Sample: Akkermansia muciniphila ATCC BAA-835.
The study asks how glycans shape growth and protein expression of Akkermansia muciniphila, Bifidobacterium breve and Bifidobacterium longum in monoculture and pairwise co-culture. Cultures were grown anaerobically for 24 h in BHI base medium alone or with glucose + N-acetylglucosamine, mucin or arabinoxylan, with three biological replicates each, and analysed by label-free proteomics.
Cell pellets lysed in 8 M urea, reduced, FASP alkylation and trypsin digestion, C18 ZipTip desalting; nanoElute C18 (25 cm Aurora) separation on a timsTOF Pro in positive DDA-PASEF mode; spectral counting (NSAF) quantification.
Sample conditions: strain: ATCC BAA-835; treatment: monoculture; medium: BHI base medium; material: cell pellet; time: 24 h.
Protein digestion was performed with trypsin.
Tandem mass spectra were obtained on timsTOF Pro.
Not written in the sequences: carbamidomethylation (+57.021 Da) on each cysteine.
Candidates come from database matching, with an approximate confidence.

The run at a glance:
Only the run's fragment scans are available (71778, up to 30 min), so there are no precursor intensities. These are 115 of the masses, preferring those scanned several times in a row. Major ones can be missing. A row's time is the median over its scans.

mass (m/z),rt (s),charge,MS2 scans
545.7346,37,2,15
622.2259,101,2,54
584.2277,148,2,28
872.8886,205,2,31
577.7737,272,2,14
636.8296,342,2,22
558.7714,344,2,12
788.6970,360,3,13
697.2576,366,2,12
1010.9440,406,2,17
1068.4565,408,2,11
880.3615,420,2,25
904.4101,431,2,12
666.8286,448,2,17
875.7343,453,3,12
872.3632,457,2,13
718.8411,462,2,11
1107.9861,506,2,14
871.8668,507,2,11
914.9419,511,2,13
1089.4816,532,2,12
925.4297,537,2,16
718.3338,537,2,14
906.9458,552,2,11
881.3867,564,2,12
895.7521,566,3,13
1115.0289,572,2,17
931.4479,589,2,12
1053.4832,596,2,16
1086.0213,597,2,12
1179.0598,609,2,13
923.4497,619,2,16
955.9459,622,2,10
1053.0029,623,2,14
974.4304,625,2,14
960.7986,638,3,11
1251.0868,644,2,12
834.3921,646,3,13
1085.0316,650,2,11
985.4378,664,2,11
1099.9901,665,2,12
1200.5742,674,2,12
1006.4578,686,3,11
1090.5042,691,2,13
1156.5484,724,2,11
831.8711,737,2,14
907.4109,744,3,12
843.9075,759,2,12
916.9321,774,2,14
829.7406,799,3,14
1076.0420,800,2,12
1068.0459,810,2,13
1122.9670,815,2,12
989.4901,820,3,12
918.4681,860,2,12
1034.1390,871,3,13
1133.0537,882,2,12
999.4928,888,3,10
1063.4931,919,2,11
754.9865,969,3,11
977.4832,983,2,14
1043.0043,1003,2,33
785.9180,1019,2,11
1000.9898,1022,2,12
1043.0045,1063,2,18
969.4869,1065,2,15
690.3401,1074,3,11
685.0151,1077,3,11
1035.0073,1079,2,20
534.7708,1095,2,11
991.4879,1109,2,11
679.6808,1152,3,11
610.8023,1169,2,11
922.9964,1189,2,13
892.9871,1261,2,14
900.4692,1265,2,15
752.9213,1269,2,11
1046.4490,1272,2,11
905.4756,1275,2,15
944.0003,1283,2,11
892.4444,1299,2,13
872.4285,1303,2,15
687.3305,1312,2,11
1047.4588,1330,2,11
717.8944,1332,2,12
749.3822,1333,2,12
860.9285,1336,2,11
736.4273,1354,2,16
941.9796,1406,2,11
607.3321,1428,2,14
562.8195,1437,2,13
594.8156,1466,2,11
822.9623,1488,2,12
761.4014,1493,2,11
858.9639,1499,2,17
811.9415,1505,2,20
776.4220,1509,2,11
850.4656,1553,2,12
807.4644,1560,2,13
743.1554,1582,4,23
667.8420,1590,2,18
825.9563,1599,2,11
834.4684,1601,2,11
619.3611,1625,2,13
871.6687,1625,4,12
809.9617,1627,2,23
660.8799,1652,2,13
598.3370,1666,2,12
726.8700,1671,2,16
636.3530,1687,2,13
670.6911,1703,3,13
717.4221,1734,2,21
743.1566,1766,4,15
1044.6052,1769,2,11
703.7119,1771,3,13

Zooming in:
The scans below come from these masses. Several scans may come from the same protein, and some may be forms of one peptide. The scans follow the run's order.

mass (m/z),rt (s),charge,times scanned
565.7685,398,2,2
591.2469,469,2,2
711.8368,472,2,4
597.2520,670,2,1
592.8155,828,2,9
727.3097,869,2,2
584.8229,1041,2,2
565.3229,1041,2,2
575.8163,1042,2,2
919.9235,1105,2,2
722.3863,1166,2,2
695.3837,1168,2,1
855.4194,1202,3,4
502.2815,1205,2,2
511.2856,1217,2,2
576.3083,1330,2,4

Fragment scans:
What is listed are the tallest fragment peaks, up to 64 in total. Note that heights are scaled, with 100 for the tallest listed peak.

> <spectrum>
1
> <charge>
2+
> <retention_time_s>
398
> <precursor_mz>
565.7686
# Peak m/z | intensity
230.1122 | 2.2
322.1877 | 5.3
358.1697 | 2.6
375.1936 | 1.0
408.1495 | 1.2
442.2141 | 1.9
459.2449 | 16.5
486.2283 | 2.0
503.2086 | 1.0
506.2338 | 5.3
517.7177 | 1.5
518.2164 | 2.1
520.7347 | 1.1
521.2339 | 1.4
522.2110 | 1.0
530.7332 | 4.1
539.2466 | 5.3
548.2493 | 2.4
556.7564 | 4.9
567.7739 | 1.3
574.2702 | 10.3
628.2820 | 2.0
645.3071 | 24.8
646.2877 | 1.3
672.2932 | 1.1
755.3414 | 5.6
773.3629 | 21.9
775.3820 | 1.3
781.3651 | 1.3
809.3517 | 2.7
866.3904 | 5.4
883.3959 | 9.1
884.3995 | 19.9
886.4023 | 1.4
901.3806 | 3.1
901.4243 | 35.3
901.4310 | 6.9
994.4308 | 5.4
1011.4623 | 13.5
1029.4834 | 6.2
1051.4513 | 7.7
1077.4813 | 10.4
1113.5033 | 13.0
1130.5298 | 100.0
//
What each peak is:
mz,ion
322.1877,y2 +FR
459.2449,y3 +H
574.2702,y4 +D
645.3071,y5 +A
773.3629,y6 +Q
901.4243,y7 +Q
1029.4834,y8 +Q
230.1122,b2 +TQ
358.1697,b3 +Q
486.2283,b4 +Q
672.2932,b6 +AD
809.3517,b7 +H
442.2141,y3-17
628.2820,y5-17
884.3995,y7-17
1011.4623,y8-18
506.2338,y8-18^2+
556.7564,p-18^2+
1130.5298,p
Match: TQQQADHFR [firm]

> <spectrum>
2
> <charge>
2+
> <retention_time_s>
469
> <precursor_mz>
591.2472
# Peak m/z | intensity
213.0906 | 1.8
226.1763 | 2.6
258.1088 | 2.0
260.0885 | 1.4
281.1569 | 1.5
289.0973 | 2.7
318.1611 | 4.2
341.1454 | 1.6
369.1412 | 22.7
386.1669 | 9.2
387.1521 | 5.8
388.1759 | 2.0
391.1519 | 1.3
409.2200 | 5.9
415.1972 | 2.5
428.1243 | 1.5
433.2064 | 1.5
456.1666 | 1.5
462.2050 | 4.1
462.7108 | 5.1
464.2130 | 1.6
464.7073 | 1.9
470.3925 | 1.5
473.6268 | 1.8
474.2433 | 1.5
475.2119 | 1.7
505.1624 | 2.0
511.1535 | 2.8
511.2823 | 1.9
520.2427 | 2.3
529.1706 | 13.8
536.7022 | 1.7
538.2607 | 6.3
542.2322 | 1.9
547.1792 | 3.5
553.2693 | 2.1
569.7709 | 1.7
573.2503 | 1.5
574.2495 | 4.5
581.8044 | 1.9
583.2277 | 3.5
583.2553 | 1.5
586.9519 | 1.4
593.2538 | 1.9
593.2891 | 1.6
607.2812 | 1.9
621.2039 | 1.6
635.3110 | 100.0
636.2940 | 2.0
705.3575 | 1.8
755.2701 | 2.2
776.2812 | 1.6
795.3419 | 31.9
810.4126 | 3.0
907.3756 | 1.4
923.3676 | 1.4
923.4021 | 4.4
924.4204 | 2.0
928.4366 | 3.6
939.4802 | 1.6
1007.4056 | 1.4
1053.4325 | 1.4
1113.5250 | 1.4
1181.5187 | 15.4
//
What each peak is:
mz,ion
409.2200,y3 +AYR
538.2607,y4 +E
635.3110,y5 +P
318.1611,y5^2+
795.3419,y6 +C
923.4021,y7 +Q
462.2050,y7^2+
387.1521,b3 +EEQ
547.1792,b4 +C
520.2427,y4-18
369.1412,b3-18
529.1706,b4-18
755.2701,b6-18
258.1088,internal EQ
289.0973,internal QC
Match: EEQCPEAYR [firm]

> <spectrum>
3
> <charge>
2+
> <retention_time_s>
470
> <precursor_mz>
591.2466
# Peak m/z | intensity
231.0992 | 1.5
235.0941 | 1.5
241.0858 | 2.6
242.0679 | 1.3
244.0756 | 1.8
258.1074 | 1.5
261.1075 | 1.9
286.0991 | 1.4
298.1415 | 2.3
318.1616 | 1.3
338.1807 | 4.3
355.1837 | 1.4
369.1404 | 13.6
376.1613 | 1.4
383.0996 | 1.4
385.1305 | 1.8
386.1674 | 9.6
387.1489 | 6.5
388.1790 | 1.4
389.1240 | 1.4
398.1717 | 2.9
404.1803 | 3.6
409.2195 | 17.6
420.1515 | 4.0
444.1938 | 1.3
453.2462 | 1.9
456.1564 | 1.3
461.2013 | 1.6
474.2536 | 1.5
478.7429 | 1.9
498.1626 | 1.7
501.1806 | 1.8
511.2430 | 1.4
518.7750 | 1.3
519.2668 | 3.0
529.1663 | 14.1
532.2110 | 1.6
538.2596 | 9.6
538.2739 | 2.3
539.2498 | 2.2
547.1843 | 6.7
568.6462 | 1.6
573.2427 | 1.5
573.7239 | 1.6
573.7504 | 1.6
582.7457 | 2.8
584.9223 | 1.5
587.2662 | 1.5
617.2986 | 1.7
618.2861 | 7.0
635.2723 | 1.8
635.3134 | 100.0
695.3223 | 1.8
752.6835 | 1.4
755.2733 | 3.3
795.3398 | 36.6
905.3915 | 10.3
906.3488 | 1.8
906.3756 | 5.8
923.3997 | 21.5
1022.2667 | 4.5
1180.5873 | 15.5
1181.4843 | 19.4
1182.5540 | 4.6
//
The same precursor as scan 2 and at about the same time. The peaks in common include scan 2's b3, b4, y3, y4, y5, y5^2+, y6 and y7.
What each peak is:
mz,ion
338.1807,y2 +YR
409.2195,y3 +A
538.2596,y4 +E
635.3134,y5 +P
318.1616,y5^2+
795.3398,y6 +C
398.1717,y6^2+
923.3997,y7 +Q
387.1489,b3 +EEQ
547.1843,b4 +C
617.2986,y5-18
618.2861,y5-17
905.3915,y7-18
906.3756,y7-17
369.1404,b3-18
529.1663,b4-18
755.2733,b6-18
231.0992,a2
1181.4843,p
258.1074,internal EQ
461.2013,internal PEAY
Match: EEQCPEAYR [firm]

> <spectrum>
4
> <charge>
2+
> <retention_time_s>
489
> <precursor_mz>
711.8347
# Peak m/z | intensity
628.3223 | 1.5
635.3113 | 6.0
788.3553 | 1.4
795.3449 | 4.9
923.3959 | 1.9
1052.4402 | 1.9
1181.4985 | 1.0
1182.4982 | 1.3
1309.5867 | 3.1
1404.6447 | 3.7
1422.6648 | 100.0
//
Against scan 2, the neutral mass is about 241.17 Da heavier. The peaks in common include that scan's y5, y6 and y7. Shifted by that mass: that scan's b3 to 628.3223 (b5 here), b4 to 788.3553 (b6 here).
What each peak is:
mz,ion
635.3113,y5
795.3449,y6 +C
923.3959,y7 +Q
1052.4402,y8 +E
1181.4985,y9 +E
1309.5867,y10 +K
628.3223,b5
788.3553,b6 +C
1422.6648,p
1182.4982,y9 isotope
Match: LKEEQCPEAYR [firm]

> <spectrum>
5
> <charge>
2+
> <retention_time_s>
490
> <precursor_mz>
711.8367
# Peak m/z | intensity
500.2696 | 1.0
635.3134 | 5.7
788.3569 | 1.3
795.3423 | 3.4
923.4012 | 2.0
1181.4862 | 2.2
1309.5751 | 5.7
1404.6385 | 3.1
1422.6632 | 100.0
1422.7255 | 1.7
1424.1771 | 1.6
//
The same precursor as scan 4 and at about the same time. The peaks in common include that scan's b6, y5, y6, y7, y9 and y10.
What each peak is:
mz,ion
635.3134,y5
795.3423,y6 +C
923.4012,y7 +Q
1181.4862,y9 +EE
1309.5751,y10 +K
500.2696,b4
788.3569,b6 +QC
1422.6632,p
Match: LKEEQCPEAYR [firm]

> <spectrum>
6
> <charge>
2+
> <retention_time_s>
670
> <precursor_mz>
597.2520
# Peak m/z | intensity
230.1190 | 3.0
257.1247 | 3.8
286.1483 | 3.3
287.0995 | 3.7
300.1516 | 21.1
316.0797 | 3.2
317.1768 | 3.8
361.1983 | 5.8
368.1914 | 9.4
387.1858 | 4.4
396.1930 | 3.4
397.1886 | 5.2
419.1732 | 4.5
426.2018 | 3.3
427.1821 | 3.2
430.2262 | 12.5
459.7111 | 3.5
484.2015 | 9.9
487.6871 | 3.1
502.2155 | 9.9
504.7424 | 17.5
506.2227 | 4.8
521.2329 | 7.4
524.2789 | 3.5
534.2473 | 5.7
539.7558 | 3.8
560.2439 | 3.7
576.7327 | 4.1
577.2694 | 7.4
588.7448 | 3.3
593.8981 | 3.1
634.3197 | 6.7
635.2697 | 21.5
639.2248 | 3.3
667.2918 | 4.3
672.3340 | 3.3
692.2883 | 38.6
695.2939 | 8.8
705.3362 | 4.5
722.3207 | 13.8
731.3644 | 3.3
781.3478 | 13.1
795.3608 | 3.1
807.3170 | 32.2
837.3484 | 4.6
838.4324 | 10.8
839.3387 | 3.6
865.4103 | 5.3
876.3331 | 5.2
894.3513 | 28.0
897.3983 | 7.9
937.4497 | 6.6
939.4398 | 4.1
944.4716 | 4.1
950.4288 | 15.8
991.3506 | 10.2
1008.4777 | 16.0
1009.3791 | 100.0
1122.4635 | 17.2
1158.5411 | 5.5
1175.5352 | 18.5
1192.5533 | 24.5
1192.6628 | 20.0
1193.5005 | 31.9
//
What each peak is:
mz,ion
361.1983,y2 +WR
521.2329,y3 +C
635.2697,y4 +N
692.2883,y5 +G
807.3170,y6 +D
894.3513,y7 +S
1009.3791,y8 +D
1122.4635,y9 +L
300.1516,b3 +ALD
387.1858,b4 +S
502.2155,b5 +D
876.3331,y7-18
991.3506,y8-18
484.2015,b5-18
588.7448,p-17^2+
1193.5005,p
287.0995,internal DGN
Match: ALDSDGNCWR [firm]

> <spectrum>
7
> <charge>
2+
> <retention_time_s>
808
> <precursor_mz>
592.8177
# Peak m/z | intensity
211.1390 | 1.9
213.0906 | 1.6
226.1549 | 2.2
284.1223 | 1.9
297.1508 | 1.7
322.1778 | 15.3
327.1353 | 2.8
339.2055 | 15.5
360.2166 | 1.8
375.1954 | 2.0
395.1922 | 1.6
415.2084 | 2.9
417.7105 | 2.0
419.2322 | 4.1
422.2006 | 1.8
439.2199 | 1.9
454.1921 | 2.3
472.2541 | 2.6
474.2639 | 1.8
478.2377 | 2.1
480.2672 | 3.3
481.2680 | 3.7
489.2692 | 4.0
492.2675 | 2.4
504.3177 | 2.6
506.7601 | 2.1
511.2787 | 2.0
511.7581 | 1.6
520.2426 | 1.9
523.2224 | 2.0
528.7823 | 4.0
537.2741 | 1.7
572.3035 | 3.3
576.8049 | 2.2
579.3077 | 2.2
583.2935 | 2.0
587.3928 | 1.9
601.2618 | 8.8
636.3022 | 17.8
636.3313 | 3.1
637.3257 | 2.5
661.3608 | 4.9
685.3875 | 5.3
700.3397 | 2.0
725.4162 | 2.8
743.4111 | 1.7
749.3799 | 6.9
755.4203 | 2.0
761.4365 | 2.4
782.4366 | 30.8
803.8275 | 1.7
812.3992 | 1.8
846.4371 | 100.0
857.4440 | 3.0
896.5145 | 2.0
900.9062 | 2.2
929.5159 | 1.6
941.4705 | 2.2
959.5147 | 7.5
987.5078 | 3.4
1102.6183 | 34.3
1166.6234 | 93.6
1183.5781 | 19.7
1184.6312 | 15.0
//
What each peak is:
mz,ion
489.2692,y4
636.3022,y5 +M(+15.99)
749.3799,y6 +L
375.1954,y6^2+
846.4371,y7 +P
959.5147,y8 +I
480.2672,y8^2+
528.7823,y9^2+ +P
339.2055,b3 +QPI
572.3035,y5-64
685.3875,y6-64
782.4366,y7-64
415.2084,y7-17^2+
322.1778,b3-17
419.2322,b4-17
1184.6312,p
601.2618,internal PLM(+15.99)EN
Match: QPIPLM(+15.99)ENVK [firm]

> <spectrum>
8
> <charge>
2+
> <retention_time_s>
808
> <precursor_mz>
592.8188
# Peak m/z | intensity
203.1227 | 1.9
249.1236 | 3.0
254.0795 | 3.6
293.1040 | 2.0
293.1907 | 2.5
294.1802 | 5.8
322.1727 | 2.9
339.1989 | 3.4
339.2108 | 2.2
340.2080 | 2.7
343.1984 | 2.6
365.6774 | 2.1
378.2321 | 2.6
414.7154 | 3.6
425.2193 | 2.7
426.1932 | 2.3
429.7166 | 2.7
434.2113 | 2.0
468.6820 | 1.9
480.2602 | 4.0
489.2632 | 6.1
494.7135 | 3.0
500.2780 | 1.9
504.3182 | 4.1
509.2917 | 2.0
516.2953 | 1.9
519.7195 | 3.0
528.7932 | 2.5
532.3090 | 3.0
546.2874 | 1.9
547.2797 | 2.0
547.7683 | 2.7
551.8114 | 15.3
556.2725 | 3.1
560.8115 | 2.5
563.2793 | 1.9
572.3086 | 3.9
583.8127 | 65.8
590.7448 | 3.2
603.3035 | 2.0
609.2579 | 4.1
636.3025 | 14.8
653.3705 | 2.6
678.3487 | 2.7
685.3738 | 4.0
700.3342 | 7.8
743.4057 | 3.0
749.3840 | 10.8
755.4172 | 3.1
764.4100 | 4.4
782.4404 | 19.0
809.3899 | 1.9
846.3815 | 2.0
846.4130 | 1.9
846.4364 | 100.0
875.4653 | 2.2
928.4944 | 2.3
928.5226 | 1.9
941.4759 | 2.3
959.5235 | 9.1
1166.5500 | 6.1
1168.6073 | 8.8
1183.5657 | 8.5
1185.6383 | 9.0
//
The same precursor as scan 7 and at about the same time. Shared peaks include that scan's b3, y4, y5, y6, y7, y8, y8^2+ and y9^2+.
What each peak is:
mz,ion
489.2632,y4
636.3025,y5 +M(+15.99)
749.3840,y6 +L
846.4364,y7 +P
959.5235,y8 +I
480.2602,y8^2+
528.7932,y9^2+ +P
339.1989,b3 +QPI
343.1984,y3-17
782.4404,y7-64
414.7154,y7-18^2+
322.1727,b3-17
532.3090,b5-17
875.4653,b8-64
583.8127,p-18^2+
700.3342,internal PLM(+15.99)ENV
Match: QPIPLM(+15.99)ENVK [firm]

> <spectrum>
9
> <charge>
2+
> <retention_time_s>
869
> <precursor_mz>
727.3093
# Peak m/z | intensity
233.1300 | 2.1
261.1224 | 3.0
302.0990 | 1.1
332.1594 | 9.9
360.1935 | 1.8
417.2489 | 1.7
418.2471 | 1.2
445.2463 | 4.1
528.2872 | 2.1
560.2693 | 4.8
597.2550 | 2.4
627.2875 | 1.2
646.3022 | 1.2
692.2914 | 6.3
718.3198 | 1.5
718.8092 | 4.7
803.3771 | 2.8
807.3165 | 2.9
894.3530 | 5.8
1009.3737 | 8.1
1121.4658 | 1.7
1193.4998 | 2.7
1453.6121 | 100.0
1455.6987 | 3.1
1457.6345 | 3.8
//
Against scan 6, the neutral mass is about 260.11 Da heavier. Recurring here: scan 6's y5, y6, y7 and y8. Shifted by that mass: that scan's b3 to 560.2693 (b5 here).
What each peak is:
mz,ion
692.2914,y5
807.3165,y6 +D
894.3530,y7 +S
1009.3737,y8 +D
1193.4998,y10 +AL
597.2550,y10^2+
261.1224,b2 +PY
332.1594,b3 +A
445.2463,b4 +L
560.2693,b5 +D
233.1300,a2
417.2489,a4
1453.6121,p
Match: PYALDSDGNCWR [firm]

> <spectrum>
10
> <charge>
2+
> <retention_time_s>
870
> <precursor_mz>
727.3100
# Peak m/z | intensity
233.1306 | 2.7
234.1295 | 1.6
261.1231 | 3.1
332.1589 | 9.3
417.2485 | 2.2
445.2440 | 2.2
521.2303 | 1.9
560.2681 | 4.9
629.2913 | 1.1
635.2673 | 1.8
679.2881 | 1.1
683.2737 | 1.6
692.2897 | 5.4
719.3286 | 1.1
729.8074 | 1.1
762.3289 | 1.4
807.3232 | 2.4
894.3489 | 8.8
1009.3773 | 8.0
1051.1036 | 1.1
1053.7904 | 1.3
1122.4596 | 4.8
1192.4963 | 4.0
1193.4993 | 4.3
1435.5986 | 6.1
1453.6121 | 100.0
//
Same precursor as scan 9 and at about the same time. Recurring here: that scan's b3, b4, b5, y5, y6, y7, y8 and y10.
What each peak is:
mz,ion
521.2303,y3 +CWR
635.2673,y4 +N
692.2897,y5 +G
807.3232,y6 +D
894.3489,y7 +S
1009.3773,y8 +D
1122.4596,y9 +L
1193.4993,y10 +A
261.1231,b2 +PY
332.1589,b3 +A
445.2440,b4 +L
560.2681,b5 +D
762.3289,b7 +SD
629.2913,b6-18
233.1306,a2
417.2485,a4
1453.6121,p
Match: PYALDSDGNCWR [firm]

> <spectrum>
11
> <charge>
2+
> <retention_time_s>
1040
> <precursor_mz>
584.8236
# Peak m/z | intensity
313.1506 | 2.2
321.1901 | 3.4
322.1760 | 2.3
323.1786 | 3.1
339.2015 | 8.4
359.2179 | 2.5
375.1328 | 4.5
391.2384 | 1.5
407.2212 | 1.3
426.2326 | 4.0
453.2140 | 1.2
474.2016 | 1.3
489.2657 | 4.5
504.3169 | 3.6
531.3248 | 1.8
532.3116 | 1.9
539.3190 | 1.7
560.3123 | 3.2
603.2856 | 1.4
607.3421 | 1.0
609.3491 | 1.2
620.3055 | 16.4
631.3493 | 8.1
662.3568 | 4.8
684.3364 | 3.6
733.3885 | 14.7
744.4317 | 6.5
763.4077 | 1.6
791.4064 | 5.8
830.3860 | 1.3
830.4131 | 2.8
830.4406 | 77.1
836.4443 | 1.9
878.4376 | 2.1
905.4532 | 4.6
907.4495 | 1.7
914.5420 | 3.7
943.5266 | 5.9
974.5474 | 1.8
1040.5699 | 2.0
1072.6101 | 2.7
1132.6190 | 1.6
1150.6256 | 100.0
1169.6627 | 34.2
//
Relative to scan 7, this peptide measures about 15.99 Da lighter. Shared peaks include scan 7's b3 and y4. Moved by the same mass: that scan's y5 to 620.3055, y6 to 733.3885, y7 to 830.4406, y8 to 943.5266.
What each peak is:
mz,ion
489.2657,y4
620.3055,y5 +M
733.3885,y6 +L
830.4406,y7 +P
943.5266,y8 +I
1040.5699,y9 +P
339.2015,b3 +QPI
321.1901,b3-18
322.1760,b3-17
531.3248,b5-18
532.3116,b5-17
791.4064,b7-18
905.4532,b8-18
375.1328,internal MEN
474.2016,internal MENV
684.3364,internal PLMENV
Match: QPIPLMENVK [firm]

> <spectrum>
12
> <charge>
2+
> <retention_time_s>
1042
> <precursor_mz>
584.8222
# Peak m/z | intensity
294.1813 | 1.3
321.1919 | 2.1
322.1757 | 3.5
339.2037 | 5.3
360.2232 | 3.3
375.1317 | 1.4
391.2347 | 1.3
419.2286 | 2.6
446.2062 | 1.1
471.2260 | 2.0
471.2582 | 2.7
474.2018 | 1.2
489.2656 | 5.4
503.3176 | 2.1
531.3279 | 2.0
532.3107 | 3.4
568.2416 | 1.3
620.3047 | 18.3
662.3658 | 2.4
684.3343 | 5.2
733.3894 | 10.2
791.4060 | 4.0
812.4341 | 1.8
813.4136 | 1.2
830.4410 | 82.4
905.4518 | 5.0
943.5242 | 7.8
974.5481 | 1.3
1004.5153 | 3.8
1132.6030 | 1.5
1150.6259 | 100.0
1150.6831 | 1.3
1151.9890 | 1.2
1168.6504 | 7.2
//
Same precursor as scan 11 and at about the same time. Shared peaks include that scan's b3, y4, y5, y6, y7 and y8.
What each peak is:
mz,ion
360.2232,y3 +NVK
489.2656,y4 +E
620.3047,y5 +M
733.3894,y6 +L
830.4410,y7 +P
943.5242,y8 +I
339.2037,b3 +QPI
471.2582,y4-18
812.4341,y7-18
813.4136,y7-17
321.1919,b3-18
322.1757,b3-17
419.2286,b4-17
531.3279,b5-18
532.3107,b5-17
662.3658,b6-18
791.4060,b7-18
905.4518,b8-18
1004.5153,b9-18
375.1317,internal MEN
471.2260,internal PLME
474.2018,internal MENV
684.3343,internal PLMENV
Match: QPIPLMENVK [firm]

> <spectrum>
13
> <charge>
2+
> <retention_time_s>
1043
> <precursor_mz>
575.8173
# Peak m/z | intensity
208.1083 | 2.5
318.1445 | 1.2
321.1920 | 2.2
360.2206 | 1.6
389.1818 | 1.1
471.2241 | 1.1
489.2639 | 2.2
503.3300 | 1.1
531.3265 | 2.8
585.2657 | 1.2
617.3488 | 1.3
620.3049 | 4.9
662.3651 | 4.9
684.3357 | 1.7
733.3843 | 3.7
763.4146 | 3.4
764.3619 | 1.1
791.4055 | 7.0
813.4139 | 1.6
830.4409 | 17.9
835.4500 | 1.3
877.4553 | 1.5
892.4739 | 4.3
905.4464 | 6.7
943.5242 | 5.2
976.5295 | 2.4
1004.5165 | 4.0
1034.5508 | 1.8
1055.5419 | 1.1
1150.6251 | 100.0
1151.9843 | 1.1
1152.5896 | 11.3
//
What each peak is: nothing assigned
Match: not identified

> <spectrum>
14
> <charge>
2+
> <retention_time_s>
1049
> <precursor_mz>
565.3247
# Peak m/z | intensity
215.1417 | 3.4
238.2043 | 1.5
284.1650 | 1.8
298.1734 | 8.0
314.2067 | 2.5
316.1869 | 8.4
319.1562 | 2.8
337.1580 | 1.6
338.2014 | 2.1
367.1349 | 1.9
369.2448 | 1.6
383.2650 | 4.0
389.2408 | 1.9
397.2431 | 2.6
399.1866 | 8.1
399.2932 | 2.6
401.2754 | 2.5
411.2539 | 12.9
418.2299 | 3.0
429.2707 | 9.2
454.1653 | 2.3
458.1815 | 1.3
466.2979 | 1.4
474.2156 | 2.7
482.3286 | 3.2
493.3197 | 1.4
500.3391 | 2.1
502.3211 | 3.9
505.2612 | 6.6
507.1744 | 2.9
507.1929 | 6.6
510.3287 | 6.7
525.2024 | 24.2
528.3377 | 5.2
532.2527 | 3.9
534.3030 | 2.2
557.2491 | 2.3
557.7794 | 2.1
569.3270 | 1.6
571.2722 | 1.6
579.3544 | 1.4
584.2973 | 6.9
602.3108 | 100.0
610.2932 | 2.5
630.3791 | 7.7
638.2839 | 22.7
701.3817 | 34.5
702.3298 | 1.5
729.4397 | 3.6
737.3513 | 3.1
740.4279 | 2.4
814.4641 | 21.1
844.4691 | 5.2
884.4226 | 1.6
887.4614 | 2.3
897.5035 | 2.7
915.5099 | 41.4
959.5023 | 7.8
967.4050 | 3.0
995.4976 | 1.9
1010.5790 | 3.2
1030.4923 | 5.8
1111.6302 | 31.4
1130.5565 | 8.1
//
What each peak is:
mz,ion
319.1562,y3 +DGK
418.2299,y4 +V
505.2612,y5 +S
602.3108,y6 +P
701.3817,y7 +V
814.4641,y8 +L
915.5099,y9 +T
215.1417,b2 +TL
316.1869,b3 +T
429.2707,b4 +L
528.3377,b5 +V
584.2973,y6-18
897.5035,y9-18
1010.5790,y10-18
298.1734,b3-18
411.2539,b4-18
510.3287,b5-18
401.2754,a4
314.2067,internal TLV
397.2431,internal LVPS
399.1866,internal PSVD
Match: TLTLVPSVDGK [firm]

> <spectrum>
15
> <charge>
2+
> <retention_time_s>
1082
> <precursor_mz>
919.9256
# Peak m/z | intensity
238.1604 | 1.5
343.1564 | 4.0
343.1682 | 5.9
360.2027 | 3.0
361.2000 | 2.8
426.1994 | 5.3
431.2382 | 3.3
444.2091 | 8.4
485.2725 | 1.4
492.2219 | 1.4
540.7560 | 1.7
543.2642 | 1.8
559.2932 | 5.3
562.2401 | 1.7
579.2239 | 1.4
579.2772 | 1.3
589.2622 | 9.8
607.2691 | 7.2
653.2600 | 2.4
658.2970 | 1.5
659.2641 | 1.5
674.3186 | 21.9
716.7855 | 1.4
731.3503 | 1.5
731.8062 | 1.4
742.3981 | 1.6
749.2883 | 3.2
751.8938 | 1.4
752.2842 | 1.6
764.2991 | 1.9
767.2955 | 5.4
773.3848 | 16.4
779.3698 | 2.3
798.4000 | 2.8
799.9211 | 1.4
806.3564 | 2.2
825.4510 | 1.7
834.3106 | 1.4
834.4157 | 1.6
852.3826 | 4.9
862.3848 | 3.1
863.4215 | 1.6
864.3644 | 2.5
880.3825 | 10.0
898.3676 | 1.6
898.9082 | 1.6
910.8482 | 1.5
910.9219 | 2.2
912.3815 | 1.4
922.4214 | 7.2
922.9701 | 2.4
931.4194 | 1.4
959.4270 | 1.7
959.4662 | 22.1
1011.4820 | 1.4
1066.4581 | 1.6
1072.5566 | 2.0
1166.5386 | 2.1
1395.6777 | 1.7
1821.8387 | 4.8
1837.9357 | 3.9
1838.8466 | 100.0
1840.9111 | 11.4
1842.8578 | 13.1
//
What each peak is:
mz,ion
360.2027,y3 +GQR
431.2382,y4 +A
559.2932,y5 +Q
674.3186,y6 +D
773.3848,y7 +V
959.4662,y8 +W
1072.5566,y9 +I
806.3564,y13^2+
343.1564,b3 +IND
444.2091,b4 +T
607.2691,b5 +Y
767.2955,b6 +C
880.3825,b7 +I
1066.4581,b8 +W
343.1682,y3-17
426.1994,b4-18
589.2622,b5-18
749.2883,b6-18
862.3848,b7-18
579.2772,a5
852.3826,a7
910.9219,p-18^2+
1838.8466,p
Match: INDTYCIWVDQAGQR [firm]

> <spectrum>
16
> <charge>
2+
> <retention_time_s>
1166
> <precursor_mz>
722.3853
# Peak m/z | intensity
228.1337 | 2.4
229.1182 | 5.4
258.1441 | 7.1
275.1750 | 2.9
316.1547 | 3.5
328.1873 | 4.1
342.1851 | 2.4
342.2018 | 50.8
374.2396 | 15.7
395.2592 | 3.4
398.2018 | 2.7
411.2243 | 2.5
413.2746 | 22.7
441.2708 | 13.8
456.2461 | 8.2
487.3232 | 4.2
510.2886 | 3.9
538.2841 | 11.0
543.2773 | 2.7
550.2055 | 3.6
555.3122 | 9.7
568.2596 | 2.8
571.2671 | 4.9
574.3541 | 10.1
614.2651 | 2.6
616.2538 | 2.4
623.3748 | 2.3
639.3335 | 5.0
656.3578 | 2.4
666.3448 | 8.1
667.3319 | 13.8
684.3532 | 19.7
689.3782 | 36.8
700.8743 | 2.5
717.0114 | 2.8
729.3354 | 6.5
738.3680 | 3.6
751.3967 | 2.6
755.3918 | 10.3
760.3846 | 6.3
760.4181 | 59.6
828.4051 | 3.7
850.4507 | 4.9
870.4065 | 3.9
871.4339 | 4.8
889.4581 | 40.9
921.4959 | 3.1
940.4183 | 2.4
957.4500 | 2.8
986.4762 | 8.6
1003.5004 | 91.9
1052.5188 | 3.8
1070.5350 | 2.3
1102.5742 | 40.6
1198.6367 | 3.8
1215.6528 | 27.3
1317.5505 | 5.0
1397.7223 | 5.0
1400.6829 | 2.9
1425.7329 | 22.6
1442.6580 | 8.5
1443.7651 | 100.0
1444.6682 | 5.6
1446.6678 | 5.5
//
What each peak is:
mz,ion
275.1750,y2 +QK
374.2396,y3 +V
487.3232,y4 +L
574.3541,y5 +S
689.3782,y6 +D
760.4181,y7 +A
889.4581,y8 +E
1003.5004,y9 +N
1102.5742,y10 +V
1215.6528,y11 +I
229.1182,b2 +LD
342.2018,b3 +I
441.2708,b4 +V
555.3122,b5 +N
684.3532,b6 +E
755.3918,b7 +A
957.4500,b9 +DS
1070.5350,b10 +L
258.1441,y2-17
986.4762,y9-17
543.2773,y10-17^2+
1198.6367,y11-17
538.2841,b5-17
666.3448,b6-18
667.3319,b6-17
738.3680,b7-17
940.4183,b9-17
1052.5188,b10-18
413.2746,a4
656.3578,a6
1443.7651,p
228.1337,internal VQ
328.1873,internal DIV
456.2461,internal IVNE
Match: LDIVNEADSLVQK [firm]

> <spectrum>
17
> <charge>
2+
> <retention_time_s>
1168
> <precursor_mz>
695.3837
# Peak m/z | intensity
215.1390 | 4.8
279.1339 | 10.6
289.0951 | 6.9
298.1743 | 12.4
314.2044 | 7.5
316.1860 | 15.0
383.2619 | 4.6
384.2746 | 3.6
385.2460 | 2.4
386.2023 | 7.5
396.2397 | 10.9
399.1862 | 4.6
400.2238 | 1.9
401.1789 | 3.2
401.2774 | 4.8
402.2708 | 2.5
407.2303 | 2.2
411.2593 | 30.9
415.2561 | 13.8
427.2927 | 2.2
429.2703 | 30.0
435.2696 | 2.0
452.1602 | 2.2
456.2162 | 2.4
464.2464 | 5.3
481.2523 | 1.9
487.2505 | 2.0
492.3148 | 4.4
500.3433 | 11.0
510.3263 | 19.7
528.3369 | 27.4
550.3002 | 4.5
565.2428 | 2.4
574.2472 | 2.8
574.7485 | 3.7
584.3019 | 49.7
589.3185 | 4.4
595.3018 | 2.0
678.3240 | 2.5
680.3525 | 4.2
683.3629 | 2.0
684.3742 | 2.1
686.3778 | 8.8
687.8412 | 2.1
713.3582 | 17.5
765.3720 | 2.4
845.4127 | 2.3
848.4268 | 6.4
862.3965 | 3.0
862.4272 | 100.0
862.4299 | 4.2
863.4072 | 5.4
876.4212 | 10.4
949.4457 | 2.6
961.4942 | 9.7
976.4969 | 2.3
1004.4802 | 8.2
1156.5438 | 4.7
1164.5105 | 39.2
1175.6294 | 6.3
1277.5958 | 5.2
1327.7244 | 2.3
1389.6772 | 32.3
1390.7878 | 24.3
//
Compared with scan 14, this peptide measures about 260.12 Da heavier. Shared peaks include that scan's b2, b3, b4 and b5. Moved by the same mass: scan 14's y5 to 765.3720 (y7 here), y6 to 862.4299 (y8 here), y7 to 961.4942 (y9 here), y9 to 1175.6294 (y11 here).
What each peak is:
mz,ion
279.1339,y2 +PY
407.2303,y3 +K
464.2464,y4 +G
765.3720,y7 +SVD
862.4299,y8 +P
961.4942,y9 +V
481.2523,y9^2+
1175.6294,y11 +TL
215.1390,b2 +TL
316.1860,b3 +T
429.2703,b4 +L
528.3369,b5 +V
298.1743,b3-18
411.2593,b4-18
510.3263,b5-18
401.2774,a4
500.3433,a5
686.3778,p-18^2+
314.2044,internal TLV
399.1862,internal PSVD
427.2927,internal LTLV
584.3019,internal PSVDGK
Match: TLTLVPSVDGKPY [firm]

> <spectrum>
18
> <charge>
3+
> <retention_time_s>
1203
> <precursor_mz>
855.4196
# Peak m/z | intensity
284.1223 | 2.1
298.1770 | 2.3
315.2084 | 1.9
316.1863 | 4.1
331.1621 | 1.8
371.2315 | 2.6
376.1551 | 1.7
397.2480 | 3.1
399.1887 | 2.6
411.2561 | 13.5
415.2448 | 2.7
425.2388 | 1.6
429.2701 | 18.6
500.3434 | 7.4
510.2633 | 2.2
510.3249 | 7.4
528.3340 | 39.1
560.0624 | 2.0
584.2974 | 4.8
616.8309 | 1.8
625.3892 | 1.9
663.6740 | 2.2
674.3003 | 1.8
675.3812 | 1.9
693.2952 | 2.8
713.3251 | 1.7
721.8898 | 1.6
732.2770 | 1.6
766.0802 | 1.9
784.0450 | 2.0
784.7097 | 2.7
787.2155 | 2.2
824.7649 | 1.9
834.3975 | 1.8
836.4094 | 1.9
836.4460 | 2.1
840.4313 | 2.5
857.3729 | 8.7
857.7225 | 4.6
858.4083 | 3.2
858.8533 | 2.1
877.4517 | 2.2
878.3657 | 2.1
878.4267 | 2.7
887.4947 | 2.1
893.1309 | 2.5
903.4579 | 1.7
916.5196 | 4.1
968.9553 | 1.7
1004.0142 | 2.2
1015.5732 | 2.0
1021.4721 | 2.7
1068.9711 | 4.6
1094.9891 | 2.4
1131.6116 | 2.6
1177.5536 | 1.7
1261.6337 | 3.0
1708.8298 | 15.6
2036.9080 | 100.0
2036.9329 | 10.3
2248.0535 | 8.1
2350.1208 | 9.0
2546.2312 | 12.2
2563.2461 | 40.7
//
Against scan 17, this peptide measures about 1174.48 Da heavier. Shared peaks include scan 17's b3, b4 and b5. Moved by the same mass: that scan's y8 to 2036.9080 (y18 here), y11 to 2350.1208 (y21 here).
What each peak is:
mz,ion
2036.9080,y18
2350.1208,y21 +TLV
784.0450,y21^3+
316.1863,b3 +TLT
429.2701,b4 +L
528.3340,b5 +V
625.3892,b6 +P
721.8898,b14^2+
298.1770,b3-18
411.2561,b4-18
510.3249,b5-18
500.3434,a5
399.1887,internal PSVD
Match: TLTLVPSVDGKPYALDSDGNCWR [good]

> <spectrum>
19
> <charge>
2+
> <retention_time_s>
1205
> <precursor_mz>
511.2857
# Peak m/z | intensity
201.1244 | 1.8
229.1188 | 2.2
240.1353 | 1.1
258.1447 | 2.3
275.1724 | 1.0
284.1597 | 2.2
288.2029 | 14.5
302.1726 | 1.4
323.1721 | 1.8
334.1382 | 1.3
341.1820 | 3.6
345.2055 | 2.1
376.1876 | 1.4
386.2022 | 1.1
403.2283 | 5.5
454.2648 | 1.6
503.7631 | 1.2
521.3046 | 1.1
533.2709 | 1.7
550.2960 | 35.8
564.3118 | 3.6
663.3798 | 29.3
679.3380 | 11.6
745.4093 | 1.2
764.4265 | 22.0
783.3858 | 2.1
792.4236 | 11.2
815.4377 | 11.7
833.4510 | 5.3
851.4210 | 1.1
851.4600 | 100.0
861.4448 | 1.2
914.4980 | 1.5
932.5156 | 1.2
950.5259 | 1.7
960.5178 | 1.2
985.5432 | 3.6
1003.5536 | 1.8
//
What each peak is:
mz,ion
288.2029,y2 +LR
403.2283,y3 +D
550.2960,y4 +F
663.3798,y5 +L
764.4265,y6 +T
851.4600,y7 +S
950.5259,y8 +V
258.1447,b3 +AVS
386.2022,y3-17
533.2709,y4-17
833.4510,y7-18
932.5156,y8-18
240.1353,b3-18
341.1820,b4-18
454.2648,b5-18
201.1244,internal DL-28
229.1188,internal DL
284.1597,internal STL-18
302.1726,internal STL
376.1876,internal LFD
Match: AVSTLFDLR [firm]

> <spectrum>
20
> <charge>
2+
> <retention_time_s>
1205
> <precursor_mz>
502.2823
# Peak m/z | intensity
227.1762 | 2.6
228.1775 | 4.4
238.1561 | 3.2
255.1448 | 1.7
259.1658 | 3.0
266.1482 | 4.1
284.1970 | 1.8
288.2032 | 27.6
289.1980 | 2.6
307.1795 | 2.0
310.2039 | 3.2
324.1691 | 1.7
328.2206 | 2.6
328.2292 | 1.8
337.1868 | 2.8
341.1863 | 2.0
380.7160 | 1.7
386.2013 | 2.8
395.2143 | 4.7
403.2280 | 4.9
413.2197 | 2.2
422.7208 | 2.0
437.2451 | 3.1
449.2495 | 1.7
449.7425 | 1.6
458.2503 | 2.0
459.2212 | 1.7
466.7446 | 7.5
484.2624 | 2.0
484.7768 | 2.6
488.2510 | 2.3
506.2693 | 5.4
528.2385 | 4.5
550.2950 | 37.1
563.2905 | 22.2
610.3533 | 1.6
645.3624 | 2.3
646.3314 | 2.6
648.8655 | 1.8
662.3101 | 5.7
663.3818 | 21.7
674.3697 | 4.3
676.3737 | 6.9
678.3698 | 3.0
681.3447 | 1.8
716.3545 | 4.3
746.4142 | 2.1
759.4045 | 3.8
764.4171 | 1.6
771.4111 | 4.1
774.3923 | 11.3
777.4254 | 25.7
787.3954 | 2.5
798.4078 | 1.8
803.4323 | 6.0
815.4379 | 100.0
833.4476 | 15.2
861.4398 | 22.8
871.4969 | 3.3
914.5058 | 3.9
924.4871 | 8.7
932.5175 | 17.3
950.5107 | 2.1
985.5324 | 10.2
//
What each peak is:
mz,ion
288.2032,y2 +LR
403.2280,y3 +D
550.2950,y4 +F
663.3818,y5 +L
764.4171,y6 +T
833.4476,y7 +S(-18.01)
932.5175,y8 +V
341.1863,b4
716.3545,b7 +LFD
386.2013,y3-17
645.3624,y5-18
746.4142,y6-18
815.4379,y7-18
914.5058,y8-18
458.2503,y8-17^2+
Match: AVS(-18.01)TLFDLR [tentative]; AVST(-18.01)LFDLR [tentative]

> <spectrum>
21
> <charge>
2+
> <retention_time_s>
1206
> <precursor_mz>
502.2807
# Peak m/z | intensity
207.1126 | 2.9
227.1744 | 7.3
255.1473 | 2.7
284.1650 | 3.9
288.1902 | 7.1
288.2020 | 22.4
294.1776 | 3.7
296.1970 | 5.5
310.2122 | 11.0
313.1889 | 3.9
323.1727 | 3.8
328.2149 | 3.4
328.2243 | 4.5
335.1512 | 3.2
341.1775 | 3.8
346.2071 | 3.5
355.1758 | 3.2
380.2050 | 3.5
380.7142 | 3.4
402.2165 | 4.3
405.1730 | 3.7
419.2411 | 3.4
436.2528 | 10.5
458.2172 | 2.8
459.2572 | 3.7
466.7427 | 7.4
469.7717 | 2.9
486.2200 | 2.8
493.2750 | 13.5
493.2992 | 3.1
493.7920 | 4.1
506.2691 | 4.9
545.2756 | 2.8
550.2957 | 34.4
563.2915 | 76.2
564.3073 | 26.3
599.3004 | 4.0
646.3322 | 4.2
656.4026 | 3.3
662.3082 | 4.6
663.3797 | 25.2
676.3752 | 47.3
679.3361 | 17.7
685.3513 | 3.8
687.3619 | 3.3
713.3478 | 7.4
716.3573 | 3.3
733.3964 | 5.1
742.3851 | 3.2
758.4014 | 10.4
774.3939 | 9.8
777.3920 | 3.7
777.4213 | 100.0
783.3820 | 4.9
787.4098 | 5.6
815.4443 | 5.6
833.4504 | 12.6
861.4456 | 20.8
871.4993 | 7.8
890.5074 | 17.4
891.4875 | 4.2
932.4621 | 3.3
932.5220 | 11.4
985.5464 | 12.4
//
Against scan 19, the neutral mass is about 18.01 Da lighter. Recurring here: that scan's y2, y4 and y5. Moved by the same mass: scan 19's y7 to 833.4504, y8 to 932.5220.
What each peak is:
mz,ion
288.2020,y2 +LR
550.2957,y4 +FD
663.3797,y5 +L
833.4504,y7 +ST(-18.01)
932.5220,y8 +V
341.1775,b4
716.3573,b7 +LFD
815.4443,y7-18
323.1727,b4-18
436.2528,b5-18
493.2750,p-18^2+
Match: AVST(-18.01)LFDLR [tentative]; AVS(-18.01)TLFDLR [tentative]

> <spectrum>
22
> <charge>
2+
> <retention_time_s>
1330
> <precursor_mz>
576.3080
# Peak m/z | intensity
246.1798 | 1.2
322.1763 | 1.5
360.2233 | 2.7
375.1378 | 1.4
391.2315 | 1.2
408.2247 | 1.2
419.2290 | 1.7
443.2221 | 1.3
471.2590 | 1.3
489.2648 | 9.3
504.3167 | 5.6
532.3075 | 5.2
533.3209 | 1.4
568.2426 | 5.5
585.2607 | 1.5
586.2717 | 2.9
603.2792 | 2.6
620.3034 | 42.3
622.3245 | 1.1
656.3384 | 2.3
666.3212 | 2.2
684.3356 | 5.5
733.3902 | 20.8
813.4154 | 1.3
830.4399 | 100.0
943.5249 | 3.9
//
Compared with scan 12, this peptide measures about 17.03 Da lighter. The peaks in common include that scan's y3, y4, y5, y6, y7 and y8. Moved by the same mass: that scan's b3 to 322.1763.
What each peak is:
mz,ion
246.1798,y2 +VK
360.2233,y3 +N
489.2648,y4 +E
620.3034,y5 +M
733.3902,y6 +L
830.4399,y7 +P
943.5249,y8 +I
322.1763,b3 +(-17.03)-QPI
419.2290,b4 +P
532.3075,b5 +L
471.2590,y4-18
603.2792,y5-17
813.4154,y7-17
391.2315,a4
504.3167,a5
684.3356,internal PLMENV
Match: (-17.03)-QPIPLMENVK [firm]

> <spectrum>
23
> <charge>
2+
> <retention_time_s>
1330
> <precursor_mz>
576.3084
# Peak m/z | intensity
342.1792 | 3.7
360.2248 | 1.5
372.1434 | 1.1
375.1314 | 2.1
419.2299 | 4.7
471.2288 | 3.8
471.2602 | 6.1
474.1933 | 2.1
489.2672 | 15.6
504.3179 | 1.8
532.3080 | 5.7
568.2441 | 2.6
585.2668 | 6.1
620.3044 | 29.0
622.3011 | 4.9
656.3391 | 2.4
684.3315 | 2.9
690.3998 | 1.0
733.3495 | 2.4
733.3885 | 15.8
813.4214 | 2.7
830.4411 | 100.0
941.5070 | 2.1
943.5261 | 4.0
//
Same precursor as scan 22 and at about the same time. The peaks in common include that scan's b4, b5, y3, y4, y5, y6, y7 and y8.
What each peak is:
mz,ion
360.2248,y3 +NVK
489.2672,y4 +E
620.3044,y5 +M
733.3885,y6 +L
830.4411,y7 +P
943.5261,y8 +I
419.2299,b4
532.3080,b5 +L
471.2602,y4-18
813.4214,y7-17
504.3179,a5
375.1314,internal MEN
471.2288,internal PLME
585.2668,internal PLMEN
684.3315,internal PLMENV
Match: (-17.03)-QPIPLMENVK [firm]

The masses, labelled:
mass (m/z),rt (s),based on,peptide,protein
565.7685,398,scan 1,TQQQADHFR,Uncharacterized protein (B2ULW4)
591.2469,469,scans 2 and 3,EEQCPEAYR,Aminoglycoside phosphotransferase domain-containing protein (B2UL88)
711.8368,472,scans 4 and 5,LKEEQCPEAYR,Aminoglycoside phosphotransferase domain-containing protein (B2UL88)
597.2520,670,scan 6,ALDSDGNCWR,Aminoglycoside phosphotransferase domain-containing protein (B2UL88)
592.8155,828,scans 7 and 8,QPIPLM(+15.99)ENVK,Aminoglycoside phosphotransferase domain-containing protein (B2UL88)
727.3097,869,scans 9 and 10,PYALDSDGNCWR,Aminoglycoside phosphotransferase domain-containing protein (B2UL88)
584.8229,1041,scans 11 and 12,QPIPLMENVK,Aminoglycoside phosphotransferase domain-containing protein (B2UL88)
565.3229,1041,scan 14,TLTLVPSVDGK,Aminoglycoside phosphotransferase domain-containing protein (B2UL88)
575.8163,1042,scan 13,unknown,-
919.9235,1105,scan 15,INDTYCIWVDQAGQR,Aminoglycoside phosphotransferase domain-containing protein (B2UL88)
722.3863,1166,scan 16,LDIVNEADSLVQK,Uncharacterized protein (B2ULW4)
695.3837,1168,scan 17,TLTLVPSVDGKPY,Aminoglycoside phosphotransferase domain-containing protein (B2UL88)
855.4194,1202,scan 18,TLTLVPSVDGKPYALDSDGNCWR,Aminoglycoside phosphotransferase domain-containing protein (B2UL88)
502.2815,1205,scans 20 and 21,AVST(-18.01)LFDLR (site uncertain),Aminoglycoside phosphotransferase domain-containing protein (B2UL88)
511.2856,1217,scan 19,AVSTLFDLR,Aminoglycoside phosphotransferase domain-containing protein (B2UL88)
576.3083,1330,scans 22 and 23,(-17.03)-QPIPLMENVK,Aminoglycoside phosphotransferase domain-containing protein (B2UL88)

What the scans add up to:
- Scans 1 and 16: 2 peptides of Uncharacterized protein (Amuc_0164, B2ULW4). These scans cover residues 8-29 of its 114 residues.
- Scans 2, 3, 4, 5, 6, 7, 8, 9, 10, 11, 12, 14, 15, 17, 18, 19, 20, 21, 22 and 23: 10 peptides of Aminoglycoside phosphotransferase domain-containing protein (Amuc_0030, B2UL88). These scans cover residues 6-14, 28-42, 57-66, 76-86 and 88-110 of its 364 residues.